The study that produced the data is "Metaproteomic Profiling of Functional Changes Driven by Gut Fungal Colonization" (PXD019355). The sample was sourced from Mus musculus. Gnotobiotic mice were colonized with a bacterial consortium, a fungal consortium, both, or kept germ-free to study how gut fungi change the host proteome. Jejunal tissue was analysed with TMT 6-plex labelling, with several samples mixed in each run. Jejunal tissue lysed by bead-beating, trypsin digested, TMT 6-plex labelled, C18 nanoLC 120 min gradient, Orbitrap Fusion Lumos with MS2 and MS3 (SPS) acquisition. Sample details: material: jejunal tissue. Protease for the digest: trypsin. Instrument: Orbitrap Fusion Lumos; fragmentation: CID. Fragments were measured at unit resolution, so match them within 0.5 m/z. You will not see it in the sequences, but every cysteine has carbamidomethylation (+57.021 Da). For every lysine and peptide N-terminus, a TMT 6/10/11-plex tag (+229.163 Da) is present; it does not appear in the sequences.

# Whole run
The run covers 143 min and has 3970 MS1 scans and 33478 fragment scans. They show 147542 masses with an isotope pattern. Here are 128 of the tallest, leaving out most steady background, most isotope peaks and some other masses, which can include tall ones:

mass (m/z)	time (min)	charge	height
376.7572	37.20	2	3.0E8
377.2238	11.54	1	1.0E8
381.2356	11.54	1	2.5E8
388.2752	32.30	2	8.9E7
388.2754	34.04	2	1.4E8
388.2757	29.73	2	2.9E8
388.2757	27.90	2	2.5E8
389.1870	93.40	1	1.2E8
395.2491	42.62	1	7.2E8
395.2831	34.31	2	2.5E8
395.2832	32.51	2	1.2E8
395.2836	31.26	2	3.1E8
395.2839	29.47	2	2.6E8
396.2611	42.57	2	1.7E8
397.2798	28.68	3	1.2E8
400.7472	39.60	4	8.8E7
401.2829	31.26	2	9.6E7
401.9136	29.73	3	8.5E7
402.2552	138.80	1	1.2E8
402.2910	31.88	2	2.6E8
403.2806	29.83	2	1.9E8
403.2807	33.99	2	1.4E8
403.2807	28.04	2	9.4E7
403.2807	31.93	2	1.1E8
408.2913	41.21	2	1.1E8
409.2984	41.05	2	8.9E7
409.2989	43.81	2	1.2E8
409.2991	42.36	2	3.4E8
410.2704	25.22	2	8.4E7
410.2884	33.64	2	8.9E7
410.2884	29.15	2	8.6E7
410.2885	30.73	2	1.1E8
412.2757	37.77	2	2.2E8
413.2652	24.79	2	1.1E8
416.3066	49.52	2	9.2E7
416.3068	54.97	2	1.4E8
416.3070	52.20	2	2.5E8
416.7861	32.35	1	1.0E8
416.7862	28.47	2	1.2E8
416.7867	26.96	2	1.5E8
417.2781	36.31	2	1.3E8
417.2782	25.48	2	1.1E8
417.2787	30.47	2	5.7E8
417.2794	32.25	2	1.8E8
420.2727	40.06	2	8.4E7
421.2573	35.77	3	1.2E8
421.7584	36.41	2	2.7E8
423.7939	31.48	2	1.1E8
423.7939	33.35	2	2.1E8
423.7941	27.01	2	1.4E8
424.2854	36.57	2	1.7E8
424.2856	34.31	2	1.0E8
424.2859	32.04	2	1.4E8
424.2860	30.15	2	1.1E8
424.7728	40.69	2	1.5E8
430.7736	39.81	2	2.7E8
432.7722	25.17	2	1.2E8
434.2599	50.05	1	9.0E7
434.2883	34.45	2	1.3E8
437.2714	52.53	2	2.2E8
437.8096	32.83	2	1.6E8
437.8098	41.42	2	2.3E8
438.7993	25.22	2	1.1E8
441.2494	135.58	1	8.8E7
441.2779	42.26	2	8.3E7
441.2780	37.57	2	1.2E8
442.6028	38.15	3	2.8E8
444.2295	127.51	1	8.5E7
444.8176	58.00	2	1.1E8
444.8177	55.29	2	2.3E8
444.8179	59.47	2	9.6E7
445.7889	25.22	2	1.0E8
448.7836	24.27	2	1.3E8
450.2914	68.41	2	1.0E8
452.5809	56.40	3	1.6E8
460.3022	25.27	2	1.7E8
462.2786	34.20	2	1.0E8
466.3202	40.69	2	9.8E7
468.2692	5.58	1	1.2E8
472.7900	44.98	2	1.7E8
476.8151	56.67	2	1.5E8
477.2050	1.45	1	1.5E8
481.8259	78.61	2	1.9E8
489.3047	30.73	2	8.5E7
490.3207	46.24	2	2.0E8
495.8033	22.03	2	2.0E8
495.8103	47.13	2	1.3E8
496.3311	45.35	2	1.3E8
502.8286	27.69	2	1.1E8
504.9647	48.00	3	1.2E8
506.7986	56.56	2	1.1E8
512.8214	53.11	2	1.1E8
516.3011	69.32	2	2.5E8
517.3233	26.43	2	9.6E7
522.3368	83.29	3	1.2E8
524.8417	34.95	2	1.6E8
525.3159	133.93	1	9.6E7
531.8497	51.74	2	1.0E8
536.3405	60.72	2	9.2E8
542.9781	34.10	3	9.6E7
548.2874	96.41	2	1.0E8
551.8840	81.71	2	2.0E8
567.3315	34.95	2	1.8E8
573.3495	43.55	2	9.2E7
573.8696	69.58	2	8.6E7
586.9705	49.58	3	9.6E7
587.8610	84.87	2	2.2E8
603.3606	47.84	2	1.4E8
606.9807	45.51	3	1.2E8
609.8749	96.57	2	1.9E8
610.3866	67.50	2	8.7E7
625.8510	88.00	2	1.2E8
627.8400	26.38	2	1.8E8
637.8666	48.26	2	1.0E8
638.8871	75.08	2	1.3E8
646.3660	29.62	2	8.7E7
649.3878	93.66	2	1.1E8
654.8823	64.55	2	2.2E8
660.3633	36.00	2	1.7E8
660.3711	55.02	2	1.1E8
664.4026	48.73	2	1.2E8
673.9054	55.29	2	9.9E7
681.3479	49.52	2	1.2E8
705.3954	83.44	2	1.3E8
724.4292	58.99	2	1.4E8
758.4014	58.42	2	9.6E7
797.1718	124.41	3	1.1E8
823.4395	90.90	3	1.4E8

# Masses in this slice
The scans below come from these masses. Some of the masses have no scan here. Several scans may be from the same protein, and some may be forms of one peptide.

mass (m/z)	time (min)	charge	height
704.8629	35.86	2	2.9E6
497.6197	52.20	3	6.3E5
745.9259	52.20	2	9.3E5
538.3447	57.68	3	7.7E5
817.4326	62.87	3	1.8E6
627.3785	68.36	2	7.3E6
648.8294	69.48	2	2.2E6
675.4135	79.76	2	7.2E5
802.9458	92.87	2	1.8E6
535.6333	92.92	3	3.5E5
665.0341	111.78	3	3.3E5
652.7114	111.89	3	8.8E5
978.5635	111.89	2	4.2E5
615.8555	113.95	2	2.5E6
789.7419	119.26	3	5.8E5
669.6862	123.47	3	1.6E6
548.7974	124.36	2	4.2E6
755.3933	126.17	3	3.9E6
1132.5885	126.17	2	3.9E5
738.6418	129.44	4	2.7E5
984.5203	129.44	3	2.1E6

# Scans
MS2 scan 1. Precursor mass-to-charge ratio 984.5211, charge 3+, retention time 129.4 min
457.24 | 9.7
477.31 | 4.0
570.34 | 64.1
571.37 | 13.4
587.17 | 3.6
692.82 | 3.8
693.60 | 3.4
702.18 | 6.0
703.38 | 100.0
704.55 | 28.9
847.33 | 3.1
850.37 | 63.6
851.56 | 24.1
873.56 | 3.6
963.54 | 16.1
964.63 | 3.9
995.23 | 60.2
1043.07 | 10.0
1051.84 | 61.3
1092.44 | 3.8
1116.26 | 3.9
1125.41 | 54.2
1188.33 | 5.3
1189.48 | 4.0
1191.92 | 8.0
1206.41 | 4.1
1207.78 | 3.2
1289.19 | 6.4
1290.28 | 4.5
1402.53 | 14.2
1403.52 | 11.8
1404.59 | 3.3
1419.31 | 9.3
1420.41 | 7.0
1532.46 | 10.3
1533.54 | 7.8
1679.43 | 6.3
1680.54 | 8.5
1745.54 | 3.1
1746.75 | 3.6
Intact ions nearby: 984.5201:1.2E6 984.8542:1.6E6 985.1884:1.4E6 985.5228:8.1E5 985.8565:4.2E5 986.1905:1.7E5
Peak assignments: 457.24: b(2); 477.31: y(2); 570.34: b(3); 571.37: b(3) isotope; 692.82: b(10)-H2O(2+); 703.38: y(4); 704.55: y(4) isotope; 850.37: y(5); 851.56: y(5) isotope; 963.54: y(6); 964.63: y(6) isotope; 995.23: b(15)(2+); 1051.84: b(16)(2+); 1092.44: y(7); 1125.41: b(17)(2+); 1191.92: y(18)(2+); 1402.53: b(10); 1403.52: b(10) isotope; 1746.75: y(13)-NH3
Plausible peptides:
1. NIIPFDQMTIDDLNEIFPETK	99%

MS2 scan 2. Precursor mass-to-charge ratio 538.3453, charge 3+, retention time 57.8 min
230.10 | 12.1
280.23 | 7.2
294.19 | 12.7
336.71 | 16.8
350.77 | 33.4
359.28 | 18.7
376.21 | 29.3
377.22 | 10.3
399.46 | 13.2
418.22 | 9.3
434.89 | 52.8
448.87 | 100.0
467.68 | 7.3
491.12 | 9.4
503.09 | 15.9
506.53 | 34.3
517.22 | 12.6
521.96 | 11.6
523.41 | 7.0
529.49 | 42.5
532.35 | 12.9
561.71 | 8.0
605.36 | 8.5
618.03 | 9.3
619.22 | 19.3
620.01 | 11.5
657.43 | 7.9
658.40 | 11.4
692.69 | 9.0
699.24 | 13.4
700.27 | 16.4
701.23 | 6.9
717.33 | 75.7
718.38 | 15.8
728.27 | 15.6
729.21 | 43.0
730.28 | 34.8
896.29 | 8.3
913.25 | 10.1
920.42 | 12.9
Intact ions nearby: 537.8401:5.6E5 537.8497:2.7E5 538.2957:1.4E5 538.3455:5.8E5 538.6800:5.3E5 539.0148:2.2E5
Peak assignments: 294.19: b(1)(2+); 350.77: b(2)(2+); 359.28: y(4)(2+); 376.21: y(1); 377.22: y(1) isotope; 399.46: b(3)(2+) or y(5)-H2O(2+); 448.87: b(4)(2+); 491.12: y(2); 532.35: prec-H2O(3+); 561.71: b(6)(2+); 619.22: b(7)(2+); 700.27: b(2) or y(4)-NH3; 717.33: y(4); 718.38: y(4) isotope; 896.29: b(4) or y(6)-NH3; 913.25: y(6)
Plausible peptides:
1. KIPVPEDK	99%

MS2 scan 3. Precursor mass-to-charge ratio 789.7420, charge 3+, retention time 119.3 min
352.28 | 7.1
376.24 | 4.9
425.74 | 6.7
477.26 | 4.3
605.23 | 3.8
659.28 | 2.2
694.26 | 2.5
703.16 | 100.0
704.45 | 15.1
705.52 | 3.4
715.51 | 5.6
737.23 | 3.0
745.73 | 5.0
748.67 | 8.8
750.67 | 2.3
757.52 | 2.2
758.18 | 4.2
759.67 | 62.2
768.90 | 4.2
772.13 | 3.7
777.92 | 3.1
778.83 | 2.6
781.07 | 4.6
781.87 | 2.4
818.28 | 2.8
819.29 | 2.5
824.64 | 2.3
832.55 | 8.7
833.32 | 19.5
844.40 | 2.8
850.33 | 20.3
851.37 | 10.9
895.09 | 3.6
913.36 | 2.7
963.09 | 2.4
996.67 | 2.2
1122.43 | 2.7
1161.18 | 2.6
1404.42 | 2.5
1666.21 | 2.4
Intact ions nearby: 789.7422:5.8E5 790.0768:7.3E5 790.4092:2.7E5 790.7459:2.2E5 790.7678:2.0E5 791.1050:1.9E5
Relative to scan 1, the neutral mass is about 584.34 Da lighter. The peaks in common include that scan's y(2) and y(5). Shifted by that mass, divided by the ion's charge: that scan's b(10) to 818.28 (b(5) here), b(16)(2+) to 759.67 (b(11)(2+) here).
Peak assignments: 352.28: y(4)(2+); 376.24: y(1); 425.74: y(5)(2+); 477.26: y(2); 703.16: y(4) or b(10)(2+); 759.67: b(11)(2+); 818.28: b(5); 833.32: y(5)-NH3 or b(12)(2+); 850.33: y(5); 851.37: y(5) isotope; 996.67: b(15)(2+); 1404.42: b(10)
Plausible peptides:
1. DQMTIDDLNEIFPETK	99%

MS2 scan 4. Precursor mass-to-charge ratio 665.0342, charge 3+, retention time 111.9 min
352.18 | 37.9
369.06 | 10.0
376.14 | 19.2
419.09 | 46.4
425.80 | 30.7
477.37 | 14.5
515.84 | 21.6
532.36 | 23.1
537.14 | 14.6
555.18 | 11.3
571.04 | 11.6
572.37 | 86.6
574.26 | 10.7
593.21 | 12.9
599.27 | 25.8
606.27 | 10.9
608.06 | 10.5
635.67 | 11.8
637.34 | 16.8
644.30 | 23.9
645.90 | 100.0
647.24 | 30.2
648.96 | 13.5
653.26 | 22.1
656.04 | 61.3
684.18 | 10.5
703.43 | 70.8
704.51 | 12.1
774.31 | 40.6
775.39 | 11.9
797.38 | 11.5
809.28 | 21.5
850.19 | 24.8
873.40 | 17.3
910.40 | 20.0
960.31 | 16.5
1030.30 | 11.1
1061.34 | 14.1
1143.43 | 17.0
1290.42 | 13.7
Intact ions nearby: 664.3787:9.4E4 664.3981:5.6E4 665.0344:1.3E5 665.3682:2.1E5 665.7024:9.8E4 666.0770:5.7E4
Relative to scan 3, this peptide measures about 374.12 Da lighter. Shared peaks include scan 3's y(1), y(2), y(4)(2+), y(5) and y(5)(2+). Shifted by that mass, divided by the ion's charge: scan 3's b(10) to 1030.30 (b(7) here), b(11)(2+) to 572.37 (b(8)(2+) here), b(15)(2+) to 809.28 (b(12)(2+) here).
Peak assignments: 352.18: y(4)(2+); 376.14: y(1); 425.80: y(5)(2+); 477.37: y(2); 515.84: b(7)(2+); 572.37: b(8)(2+); 606.27: y(3); 645.90: b(9)(2+); 703.43: y(4); 704.51: y(4) isotope; 809.28: b(12)(2+); 850.19: y(5); 1030.30: b(7); 1143.43: b(8); 1290.42: b(9)
Plausible peptides:
1. TIDDLNEIFPETK	99%

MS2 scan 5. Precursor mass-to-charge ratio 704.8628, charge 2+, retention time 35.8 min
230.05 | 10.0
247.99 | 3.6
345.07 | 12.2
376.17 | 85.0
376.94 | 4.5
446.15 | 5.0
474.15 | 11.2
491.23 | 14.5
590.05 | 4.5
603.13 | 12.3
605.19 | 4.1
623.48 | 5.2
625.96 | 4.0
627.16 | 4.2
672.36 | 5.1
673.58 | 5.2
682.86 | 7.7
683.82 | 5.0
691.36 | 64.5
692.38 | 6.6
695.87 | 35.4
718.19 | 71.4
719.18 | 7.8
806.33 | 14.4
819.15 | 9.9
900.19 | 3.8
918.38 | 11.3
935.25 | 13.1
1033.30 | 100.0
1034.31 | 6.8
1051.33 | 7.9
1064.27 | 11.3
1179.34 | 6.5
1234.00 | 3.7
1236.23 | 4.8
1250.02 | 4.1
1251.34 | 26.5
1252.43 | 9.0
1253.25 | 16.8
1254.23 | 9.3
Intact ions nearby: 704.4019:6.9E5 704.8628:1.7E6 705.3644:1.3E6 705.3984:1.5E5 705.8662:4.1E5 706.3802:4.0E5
Peak assignments: 345.07: b(1); 376.17: y(1); 446.15: a(2); 474.15: b(2); 491.23: y(2); 603.13: b(3); 691.36: y(4); 692.38: y(4) isotope; 695.87: prec-H2O(2+); 718.19: b(4); 719.18: b(4) isotope; 806.33: y(5); 819.15: b(5); 900.19: b(6)-H2O; 918.38: b(6) or y(6)-NH3; 935.25: y(6); 1033.30: b(7); 1034.31: b(7) isotope; 1064.27: y(7)
Plausible peptides:
1. DEEDTVDK	99%

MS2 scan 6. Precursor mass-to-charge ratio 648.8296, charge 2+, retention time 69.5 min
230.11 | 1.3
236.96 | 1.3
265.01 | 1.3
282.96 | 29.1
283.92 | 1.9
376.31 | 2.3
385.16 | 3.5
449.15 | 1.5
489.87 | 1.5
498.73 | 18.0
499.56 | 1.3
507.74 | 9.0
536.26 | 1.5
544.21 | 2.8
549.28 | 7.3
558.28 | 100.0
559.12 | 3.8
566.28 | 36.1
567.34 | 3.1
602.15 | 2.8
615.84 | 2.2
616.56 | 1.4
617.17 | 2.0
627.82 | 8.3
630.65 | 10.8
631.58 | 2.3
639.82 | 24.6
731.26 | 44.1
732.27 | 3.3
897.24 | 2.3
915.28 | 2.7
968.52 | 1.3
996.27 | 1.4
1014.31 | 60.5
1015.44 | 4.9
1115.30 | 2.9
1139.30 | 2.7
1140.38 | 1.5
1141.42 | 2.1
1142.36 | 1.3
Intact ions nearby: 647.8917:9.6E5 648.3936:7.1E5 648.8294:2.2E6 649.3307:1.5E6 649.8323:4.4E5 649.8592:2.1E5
Peak assignments: 282.96: y(2); 566.28: y(5); 567.34: y(5) isotope; 602.15: b(4); 639.82: prec-H2O(2+); 731.26: b(5); 732.27: b(5) isotope; 897.24: b(7)-H2O; 915.28: b(7); 1014.31: b(8); 1015.44: b(8) isotope; 1115.30: b(9)
Plausible peptides:
1. VEGSEPSVTY	99%

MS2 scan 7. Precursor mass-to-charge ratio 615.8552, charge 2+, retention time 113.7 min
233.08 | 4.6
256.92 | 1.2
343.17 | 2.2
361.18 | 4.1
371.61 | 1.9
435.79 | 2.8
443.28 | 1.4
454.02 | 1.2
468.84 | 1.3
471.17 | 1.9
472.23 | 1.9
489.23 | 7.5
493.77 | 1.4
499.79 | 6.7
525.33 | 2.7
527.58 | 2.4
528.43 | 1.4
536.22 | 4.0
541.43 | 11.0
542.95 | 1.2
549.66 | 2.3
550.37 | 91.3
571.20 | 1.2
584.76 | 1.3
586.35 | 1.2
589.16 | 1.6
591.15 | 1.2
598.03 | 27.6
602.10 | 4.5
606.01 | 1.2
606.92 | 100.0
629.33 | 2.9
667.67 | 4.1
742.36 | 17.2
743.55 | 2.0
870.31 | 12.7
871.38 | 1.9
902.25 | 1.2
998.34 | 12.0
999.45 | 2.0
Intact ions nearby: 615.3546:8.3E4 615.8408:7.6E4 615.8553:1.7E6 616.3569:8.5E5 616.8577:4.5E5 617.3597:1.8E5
Peak assignments: 233.08: y(2); 499.79: b(7)(2+); 541.43: b(8)-H2O(2+); 550.37: y(5); 606.92: prec-H2O(2+); 998.34: b(7); 999.45: b(7) isotope
Plausible peptides:
1. VNTHGIFTI	85%
2. something else	15%

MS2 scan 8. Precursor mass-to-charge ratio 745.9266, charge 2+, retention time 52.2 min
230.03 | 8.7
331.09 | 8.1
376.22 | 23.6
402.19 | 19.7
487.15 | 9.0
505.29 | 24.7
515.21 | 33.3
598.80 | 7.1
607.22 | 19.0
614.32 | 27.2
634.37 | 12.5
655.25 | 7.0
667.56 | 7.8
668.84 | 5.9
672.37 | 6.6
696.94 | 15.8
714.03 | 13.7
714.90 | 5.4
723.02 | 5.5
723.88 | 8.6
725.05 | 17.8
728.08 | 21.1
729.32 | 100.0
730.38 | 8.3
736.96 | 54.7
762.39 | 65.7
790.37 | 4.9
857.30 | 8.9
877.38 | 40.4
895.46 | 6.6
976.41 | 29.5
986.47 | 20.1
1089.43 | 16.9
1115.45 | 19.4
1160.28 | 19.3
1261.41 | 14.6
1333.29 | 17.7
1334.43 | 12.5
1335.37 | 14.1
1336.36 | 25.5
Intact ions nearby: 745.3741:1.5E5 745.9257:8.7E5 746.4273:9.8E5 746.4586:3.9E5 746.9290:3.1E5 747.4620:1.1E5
Peak assignments: 331.09: b(1); 376.22: y(1); 402.19: b(2); 487.15: y(2)-H2O or a(3); 505.29: y(2); 515.21: b(3); 614.32: b(4); 634.37: y(3); 729.32: b(5); 730.38: b(5) isotope; 736.96: prec-H2O(2+); 762.39: y(4); 857.30: b(6); 877.38: y(5); 976.41: y(6); 986.47: b(7); 1089.43: y(7); 1115.45: b(8)
Plausible peptides:
1. TALVDQEEK	99%

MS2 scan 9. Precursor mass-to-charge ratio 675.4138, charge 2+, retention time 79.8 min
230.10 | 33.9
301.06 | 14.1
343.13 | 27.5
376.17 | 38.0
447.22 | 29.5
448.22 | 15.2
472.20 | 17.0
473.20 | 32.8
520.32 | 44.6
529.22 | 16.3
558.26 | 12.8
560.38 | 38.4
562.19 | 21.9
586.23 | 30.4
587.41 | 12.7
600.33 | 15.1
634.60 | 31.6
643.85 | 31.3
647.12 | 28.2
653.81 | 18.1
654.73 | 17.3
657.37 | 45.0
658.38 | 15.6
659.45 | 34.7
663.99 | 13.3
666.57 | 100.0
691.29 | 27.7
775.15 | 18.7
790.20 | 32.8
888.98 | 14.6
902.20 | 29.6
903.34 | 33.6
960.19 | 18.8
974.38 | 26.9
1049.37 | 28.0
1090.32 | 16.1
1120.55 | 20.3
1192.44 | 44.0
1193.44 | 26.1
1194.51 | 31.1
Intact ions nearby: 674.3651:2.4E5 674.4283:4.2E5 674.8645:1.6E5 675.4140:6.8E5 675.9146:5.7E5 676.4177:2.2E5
Peak assignments: 301.06: b(1); 376.17: y(1); 447.22: y(2); 560.38: y(3); 562.19: b(3); 659.45: y(4); 666.57: prec-H2O(2+); 691.29: b(4); 790.20: b(5); 902.20: y(6); 903.34: b(6); 974.38: b(7); 1049.37: y(7)
Plausible peptides:
1. AFNEVLAK	99%

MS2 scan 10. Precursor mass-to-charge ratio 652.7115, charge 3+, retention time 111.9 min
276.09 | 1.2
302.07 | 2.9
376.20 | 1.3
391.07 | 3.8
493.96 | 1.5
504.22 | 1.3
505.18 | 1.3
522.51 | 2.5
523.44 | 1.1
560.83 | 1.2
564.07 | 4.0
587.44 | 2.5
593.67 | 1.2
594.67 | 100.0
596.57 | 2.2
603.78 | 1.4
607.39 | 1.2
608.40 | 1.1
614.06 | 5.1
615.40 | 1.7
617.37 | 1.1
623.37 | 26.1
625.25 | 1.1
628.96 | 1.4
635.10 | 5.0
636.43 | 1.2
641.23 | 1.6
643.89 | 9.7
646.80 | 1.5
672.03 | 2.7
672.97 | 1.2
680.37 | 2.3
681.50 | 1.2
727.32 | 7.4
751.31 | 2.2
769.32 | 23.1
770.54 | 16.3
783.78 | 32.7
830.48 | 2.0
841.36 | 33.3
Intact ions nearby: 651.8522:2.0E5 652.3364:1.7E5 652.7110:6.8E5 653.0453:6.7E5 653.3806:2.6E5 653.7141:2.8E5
Peak assignments: 391.07: y(3); 564.07: y(8)(2+); 594.67: b(7)(2+); 751.31: y(7)-H2O; 769.32: y(7); 783.78: b(11)(2+); 841.36: b(12)(2+)
Plausible peptides:
1. LASLSEKPPAIDWA	99%

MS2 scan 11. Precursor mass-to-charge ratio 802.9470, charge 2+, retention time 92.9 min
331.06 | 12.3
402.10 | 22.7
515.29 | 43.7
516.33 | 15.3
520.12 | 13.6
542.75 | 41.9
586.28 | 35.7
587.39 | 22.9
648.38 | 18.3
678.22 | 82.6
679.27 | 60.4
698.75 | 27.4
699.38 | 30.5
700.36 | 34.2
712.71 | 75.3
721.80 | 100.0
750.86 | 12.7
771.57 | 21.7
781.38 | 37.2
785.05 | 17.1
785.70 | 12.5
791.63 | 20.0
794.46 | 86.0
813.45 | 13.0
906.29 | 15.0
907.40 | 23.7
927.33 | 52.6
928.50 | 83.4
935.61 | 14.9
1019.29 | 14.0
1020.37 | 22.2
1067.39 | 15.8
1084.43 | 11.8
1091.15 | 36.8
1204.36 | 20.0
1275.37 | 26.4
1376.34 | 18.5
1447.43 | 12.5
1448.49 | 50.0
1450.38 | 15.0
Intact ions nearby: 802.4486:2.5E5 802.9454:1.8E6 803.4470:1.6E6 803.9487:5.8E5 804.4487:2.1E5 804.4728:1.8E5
Peak assignments: 331.06: b(1); 402.10: b(2); 515.29: b(3); 516.33: b(3) isotope; 542.75: b(8)(2+); 586.28: b(4); 678.22: y(5); 699.38: b(5); 906.29: y(7); 1019.29: y(8)
Plausible peptides:
1. TALALLDRPNEY	99%

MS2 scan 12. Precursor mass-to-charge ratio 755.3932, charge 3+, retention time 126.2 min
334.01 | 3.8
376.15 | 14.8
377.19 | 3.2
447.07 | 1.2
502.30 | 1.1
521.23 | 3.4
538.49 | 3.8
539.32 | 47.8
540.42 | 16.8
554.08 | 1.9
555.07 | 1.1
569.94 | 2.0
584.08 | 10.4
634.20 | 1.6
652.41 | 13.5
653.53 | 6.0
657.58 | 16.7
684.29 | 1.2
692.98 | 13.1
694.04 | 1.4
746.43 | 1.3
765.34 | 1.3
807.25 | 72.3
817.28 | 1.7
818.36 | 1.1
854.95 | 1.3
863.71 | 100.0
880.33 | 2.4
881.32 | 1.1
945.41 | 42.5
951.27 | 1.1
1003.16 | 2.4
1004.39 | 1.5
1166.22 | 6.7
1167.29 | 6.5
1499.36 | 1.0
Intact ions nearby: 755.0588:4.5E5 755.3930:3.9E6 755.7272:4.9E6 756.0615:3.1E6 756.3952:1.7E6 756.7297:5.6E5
Peak assignments: 376.15: y(1); 377.19: y(1) isotope; 521.23: y(2)-H2O; 539.32: y(2); 540.42: y(2) isotope; 584.08: b(8)(2+); 652.41: y(3); 653.53: y(3) isotope; 657.58: b(9)(2+); 692.98: b(10)(2+); 807.25: b(12)(2+); 817.28: b(5); 818.36: b(5) isotope; 863.71: b(13)(2+); 880.33: y(5); 881.32: y(5) isotope; 945.41: b(14)(2+); 1003.16: b(7); 1166.22: b(8)
Plausible peptides:
1. CAQDLEGYFADLLYK	99%

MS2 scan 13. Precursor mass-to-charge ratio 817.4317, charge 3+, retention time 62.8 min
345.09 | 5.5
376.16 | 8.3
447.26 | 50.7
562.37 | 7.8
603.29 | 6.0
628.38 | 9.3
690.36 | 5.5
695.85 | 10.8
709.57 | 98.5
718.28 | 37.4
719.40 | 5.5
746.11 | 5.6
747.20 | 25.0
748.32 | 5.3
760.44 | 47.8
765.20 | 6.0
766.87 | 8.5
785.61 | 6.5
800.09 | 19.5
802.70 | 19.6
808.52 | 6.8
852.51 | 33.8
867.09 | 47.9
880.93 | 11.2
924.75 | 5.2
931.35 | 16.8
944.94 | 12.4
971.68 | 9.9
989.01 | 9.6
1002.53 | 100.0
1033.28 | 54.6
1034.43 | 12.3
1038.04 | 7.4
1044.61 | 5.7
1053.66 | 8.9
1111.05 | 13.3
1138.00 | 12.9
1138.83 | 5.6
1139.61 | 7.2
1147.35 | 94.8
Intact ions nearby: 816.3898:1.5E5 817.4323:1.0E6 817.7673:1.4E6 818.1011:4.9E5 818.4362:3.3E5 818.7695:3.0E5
Relative to scan 5, the neutral mass is about 1041.56 Da heavier. Shared peaks include that scan's b(1), b(3), b(4), b(7) and y(1).
Peak assignments: 345.09: b(1); 376.16: y(1); 447.26: y(2); 562.37: y(3); 603.29: b(3); 690.36: y(4); 695.85: b(8)(2+); 709.57: y(9)(2+); 718.28: b(4); 719.40: b(4) isotope; 747.20: y(5); 748.32: y(5) isotope; 760.44: b(9)(2+); 766.87: y(10)(2+); 852.51: b(11)(2+); 867.09: y(12)(2+); 880.93: b(12)(2+); 924.75: y(13)(2+); 931.35: y(7); 944.94: b(13)(2+); 989.01: y(14)(2+); 1002.53: b(14)(2+); 1033.28: b(7); 1034.43: b(7) isotope; 1038.04: b(15)(2+); 1044.61: y(15)-H2O(2+); 1053.66: y(15)(2+)
Plausible peptides:
1. DEEDTVDKELAGQDAK	99%

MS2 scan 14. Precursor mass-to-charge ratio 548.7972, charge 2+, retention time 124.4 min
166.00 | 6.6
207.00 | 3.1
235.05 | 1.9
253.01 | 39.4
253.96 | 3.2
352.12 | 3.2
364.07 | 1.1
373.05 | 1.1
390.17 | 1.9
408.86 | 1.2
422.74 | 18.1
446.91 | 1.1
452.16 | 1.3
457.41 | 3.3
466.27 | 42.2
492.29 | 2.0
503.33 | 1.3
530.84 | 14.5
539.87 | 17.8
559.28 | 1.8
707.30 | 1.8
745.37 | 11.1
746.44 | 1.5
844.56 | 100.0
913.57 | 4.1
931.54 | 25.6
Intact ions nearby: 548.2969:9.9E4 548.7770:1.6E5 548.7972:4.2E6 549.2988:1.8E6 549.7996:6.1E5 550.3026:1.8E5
Peak assignments: 166.00: y(1); 253.01: y(2); 352.12: y(3); 539.87: prec-H2O(2+); 559.28: b(3); 745.37: b(4); 746.44: b(4) isotope; 844.56: b(5); 913.57: b(6)-H2O; 931.54: b(6)
Plausible peptides:
1. TIDWVSF	98%

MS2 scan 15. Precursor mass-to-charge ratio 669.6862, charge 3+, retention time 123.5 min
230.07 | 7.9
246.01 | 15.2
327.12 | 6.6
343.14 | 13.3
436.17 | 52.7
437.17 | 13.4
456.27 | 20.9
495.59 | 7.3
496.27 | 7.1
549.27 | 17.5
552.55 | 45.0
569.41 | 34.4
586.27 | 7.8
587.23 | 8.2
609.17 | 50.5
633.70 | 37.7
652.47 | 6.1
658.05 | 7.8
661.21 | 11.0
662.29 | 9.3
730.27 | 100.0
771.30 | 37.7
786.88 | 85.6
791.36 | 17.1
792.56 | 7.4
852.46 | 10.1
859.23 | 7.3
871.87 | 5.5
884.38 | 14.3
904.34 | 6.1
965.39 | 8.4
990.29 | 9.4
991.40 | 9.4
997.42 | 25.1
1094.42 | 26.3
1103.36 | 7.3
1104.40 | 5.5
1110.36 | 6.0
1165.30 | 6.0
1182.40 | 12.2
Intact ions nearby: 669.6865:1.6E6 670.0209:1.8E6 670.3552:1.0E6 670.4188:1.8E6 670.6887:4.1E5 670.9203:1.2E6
Peak assignments: 436.17: y(3); 437.17: y(3) isotope; 495.59: b(8)(2+); 549.27: y(4); 552.55: b(9)(2+); 609.17: b(10)(2+); 662.29: y(5); 730.27: b(12)(2+); 786.88: b(13)(2+); 791.36: y(6); 792.56: y(6) isotope; 904.34: y(7)
Plausible peptides:
1. GVGTDEAMLIEILCTR	90%

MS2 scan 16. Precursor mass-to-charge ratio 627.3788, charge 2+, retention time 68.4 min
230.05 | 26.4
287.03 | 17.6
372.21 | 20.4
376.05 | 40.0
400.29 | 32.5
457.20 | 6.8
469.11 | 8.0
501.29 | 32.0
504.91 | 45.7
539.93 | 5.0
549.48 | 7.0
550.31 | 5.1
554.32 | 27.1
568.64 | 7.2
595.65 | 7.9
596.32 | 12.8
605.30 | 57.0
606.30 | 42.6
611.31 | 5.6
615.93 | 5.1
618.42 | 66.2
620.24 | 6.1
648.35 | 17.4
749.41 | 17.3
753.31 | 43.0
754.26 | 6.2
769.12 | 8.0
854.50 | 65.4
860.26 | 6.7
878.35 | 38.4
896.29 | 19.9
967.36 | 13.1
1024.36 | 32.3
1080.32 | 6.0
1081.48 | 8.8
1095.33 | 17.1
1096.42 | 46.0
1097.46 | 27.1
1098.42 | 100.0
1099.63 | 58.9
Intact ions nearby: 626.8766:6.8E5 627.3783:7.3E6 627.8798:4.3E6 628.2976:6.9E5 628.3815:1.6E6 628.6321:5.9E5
Peak assignments: 287.03: b(1); 372.21: a(2); 376.05: y(1); 400.29: b(2); 501.29: b(3); 618.42: prec-H2O(2+); 620.24: a(4); 648.35: b(4); 749.41: b(5); 753.31: y(4); 754.26: y(4) isotope; 854.50: y(5); 860.26: b(6)-H2O; 878.35: b(6); 967.36: y(6)
Plausible peptides:
1. GLTFTEK	99%

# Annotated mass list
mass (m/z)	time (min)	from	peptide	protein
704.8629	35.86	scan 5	DEEDTVDK	Anxa13
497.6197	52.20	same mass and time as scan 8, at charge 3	TALVDQEEK	Atp5pd
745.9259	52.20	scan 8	TALVDQEEK	Atp5pd
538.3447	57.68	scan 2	KIPVPEDK	Atp5pd
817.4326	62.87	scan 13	DEEDTVDKELAGQDAK	Anxa13
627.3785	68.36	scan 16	GLTFTEK	Vdac1 (or a close relative)
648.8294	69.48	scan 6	VEGSEPSVTY	Cyb5b
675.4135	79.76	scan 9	AFNEVLAK	Anxa13
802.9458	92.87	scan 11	TALALLDRPNEY	Anxa13
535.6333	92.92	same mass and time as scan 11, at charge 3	TALALLDRPNEY	Anxa13
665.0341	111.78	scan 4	TIDDLNEIFPETK	Atp5pd
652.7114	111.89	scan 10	LASLSEKPPAIDWA	Atp5pd
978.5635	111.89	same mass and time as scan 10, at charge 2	LASLSEKPPAIDWA	Atp5pd
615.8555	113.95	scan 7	VNTHGIFTI	Hsph1
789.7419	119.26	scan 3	DQMTIDDLNEIFPETK	Atp5pd
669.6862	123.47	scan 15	GVGTDEAMLIEILCTR	Anxa13
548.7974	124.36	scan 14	TIDWVSF	Atp5pd
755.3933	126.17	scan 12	CAQDLEGYFADLLYK	Anxa13
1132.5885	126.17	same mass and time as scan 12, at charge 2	CAQDLEGYFADLLYK	Anxa13
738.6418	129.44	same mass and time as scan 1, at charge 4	NIIPFDQMTIDDLNEIFPETK	Atp5pd
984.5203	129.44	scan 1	NIIPFDQMTIDDLNEIFPETK	Atp5pd

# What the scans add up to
- Scans 1, 2, 3, 4, 8, 10 and 14: 7 peptides of ATP synthase peripheral stalk subunit d, mitochondrial (Atp5pd, Q9DCX2). These scans cover residues 10-16, 42-55, 78-85, 87-95 and 124-144 of its 161 residues.
- Scans 5, 9, 11, 12, 13 and 15: 6 peptides of Annexin A13 (Anxa13, Q99JG3). These scans cover residues 80-91, 102-117, 162-177, 193-200 and 243-257 of its 317 residues.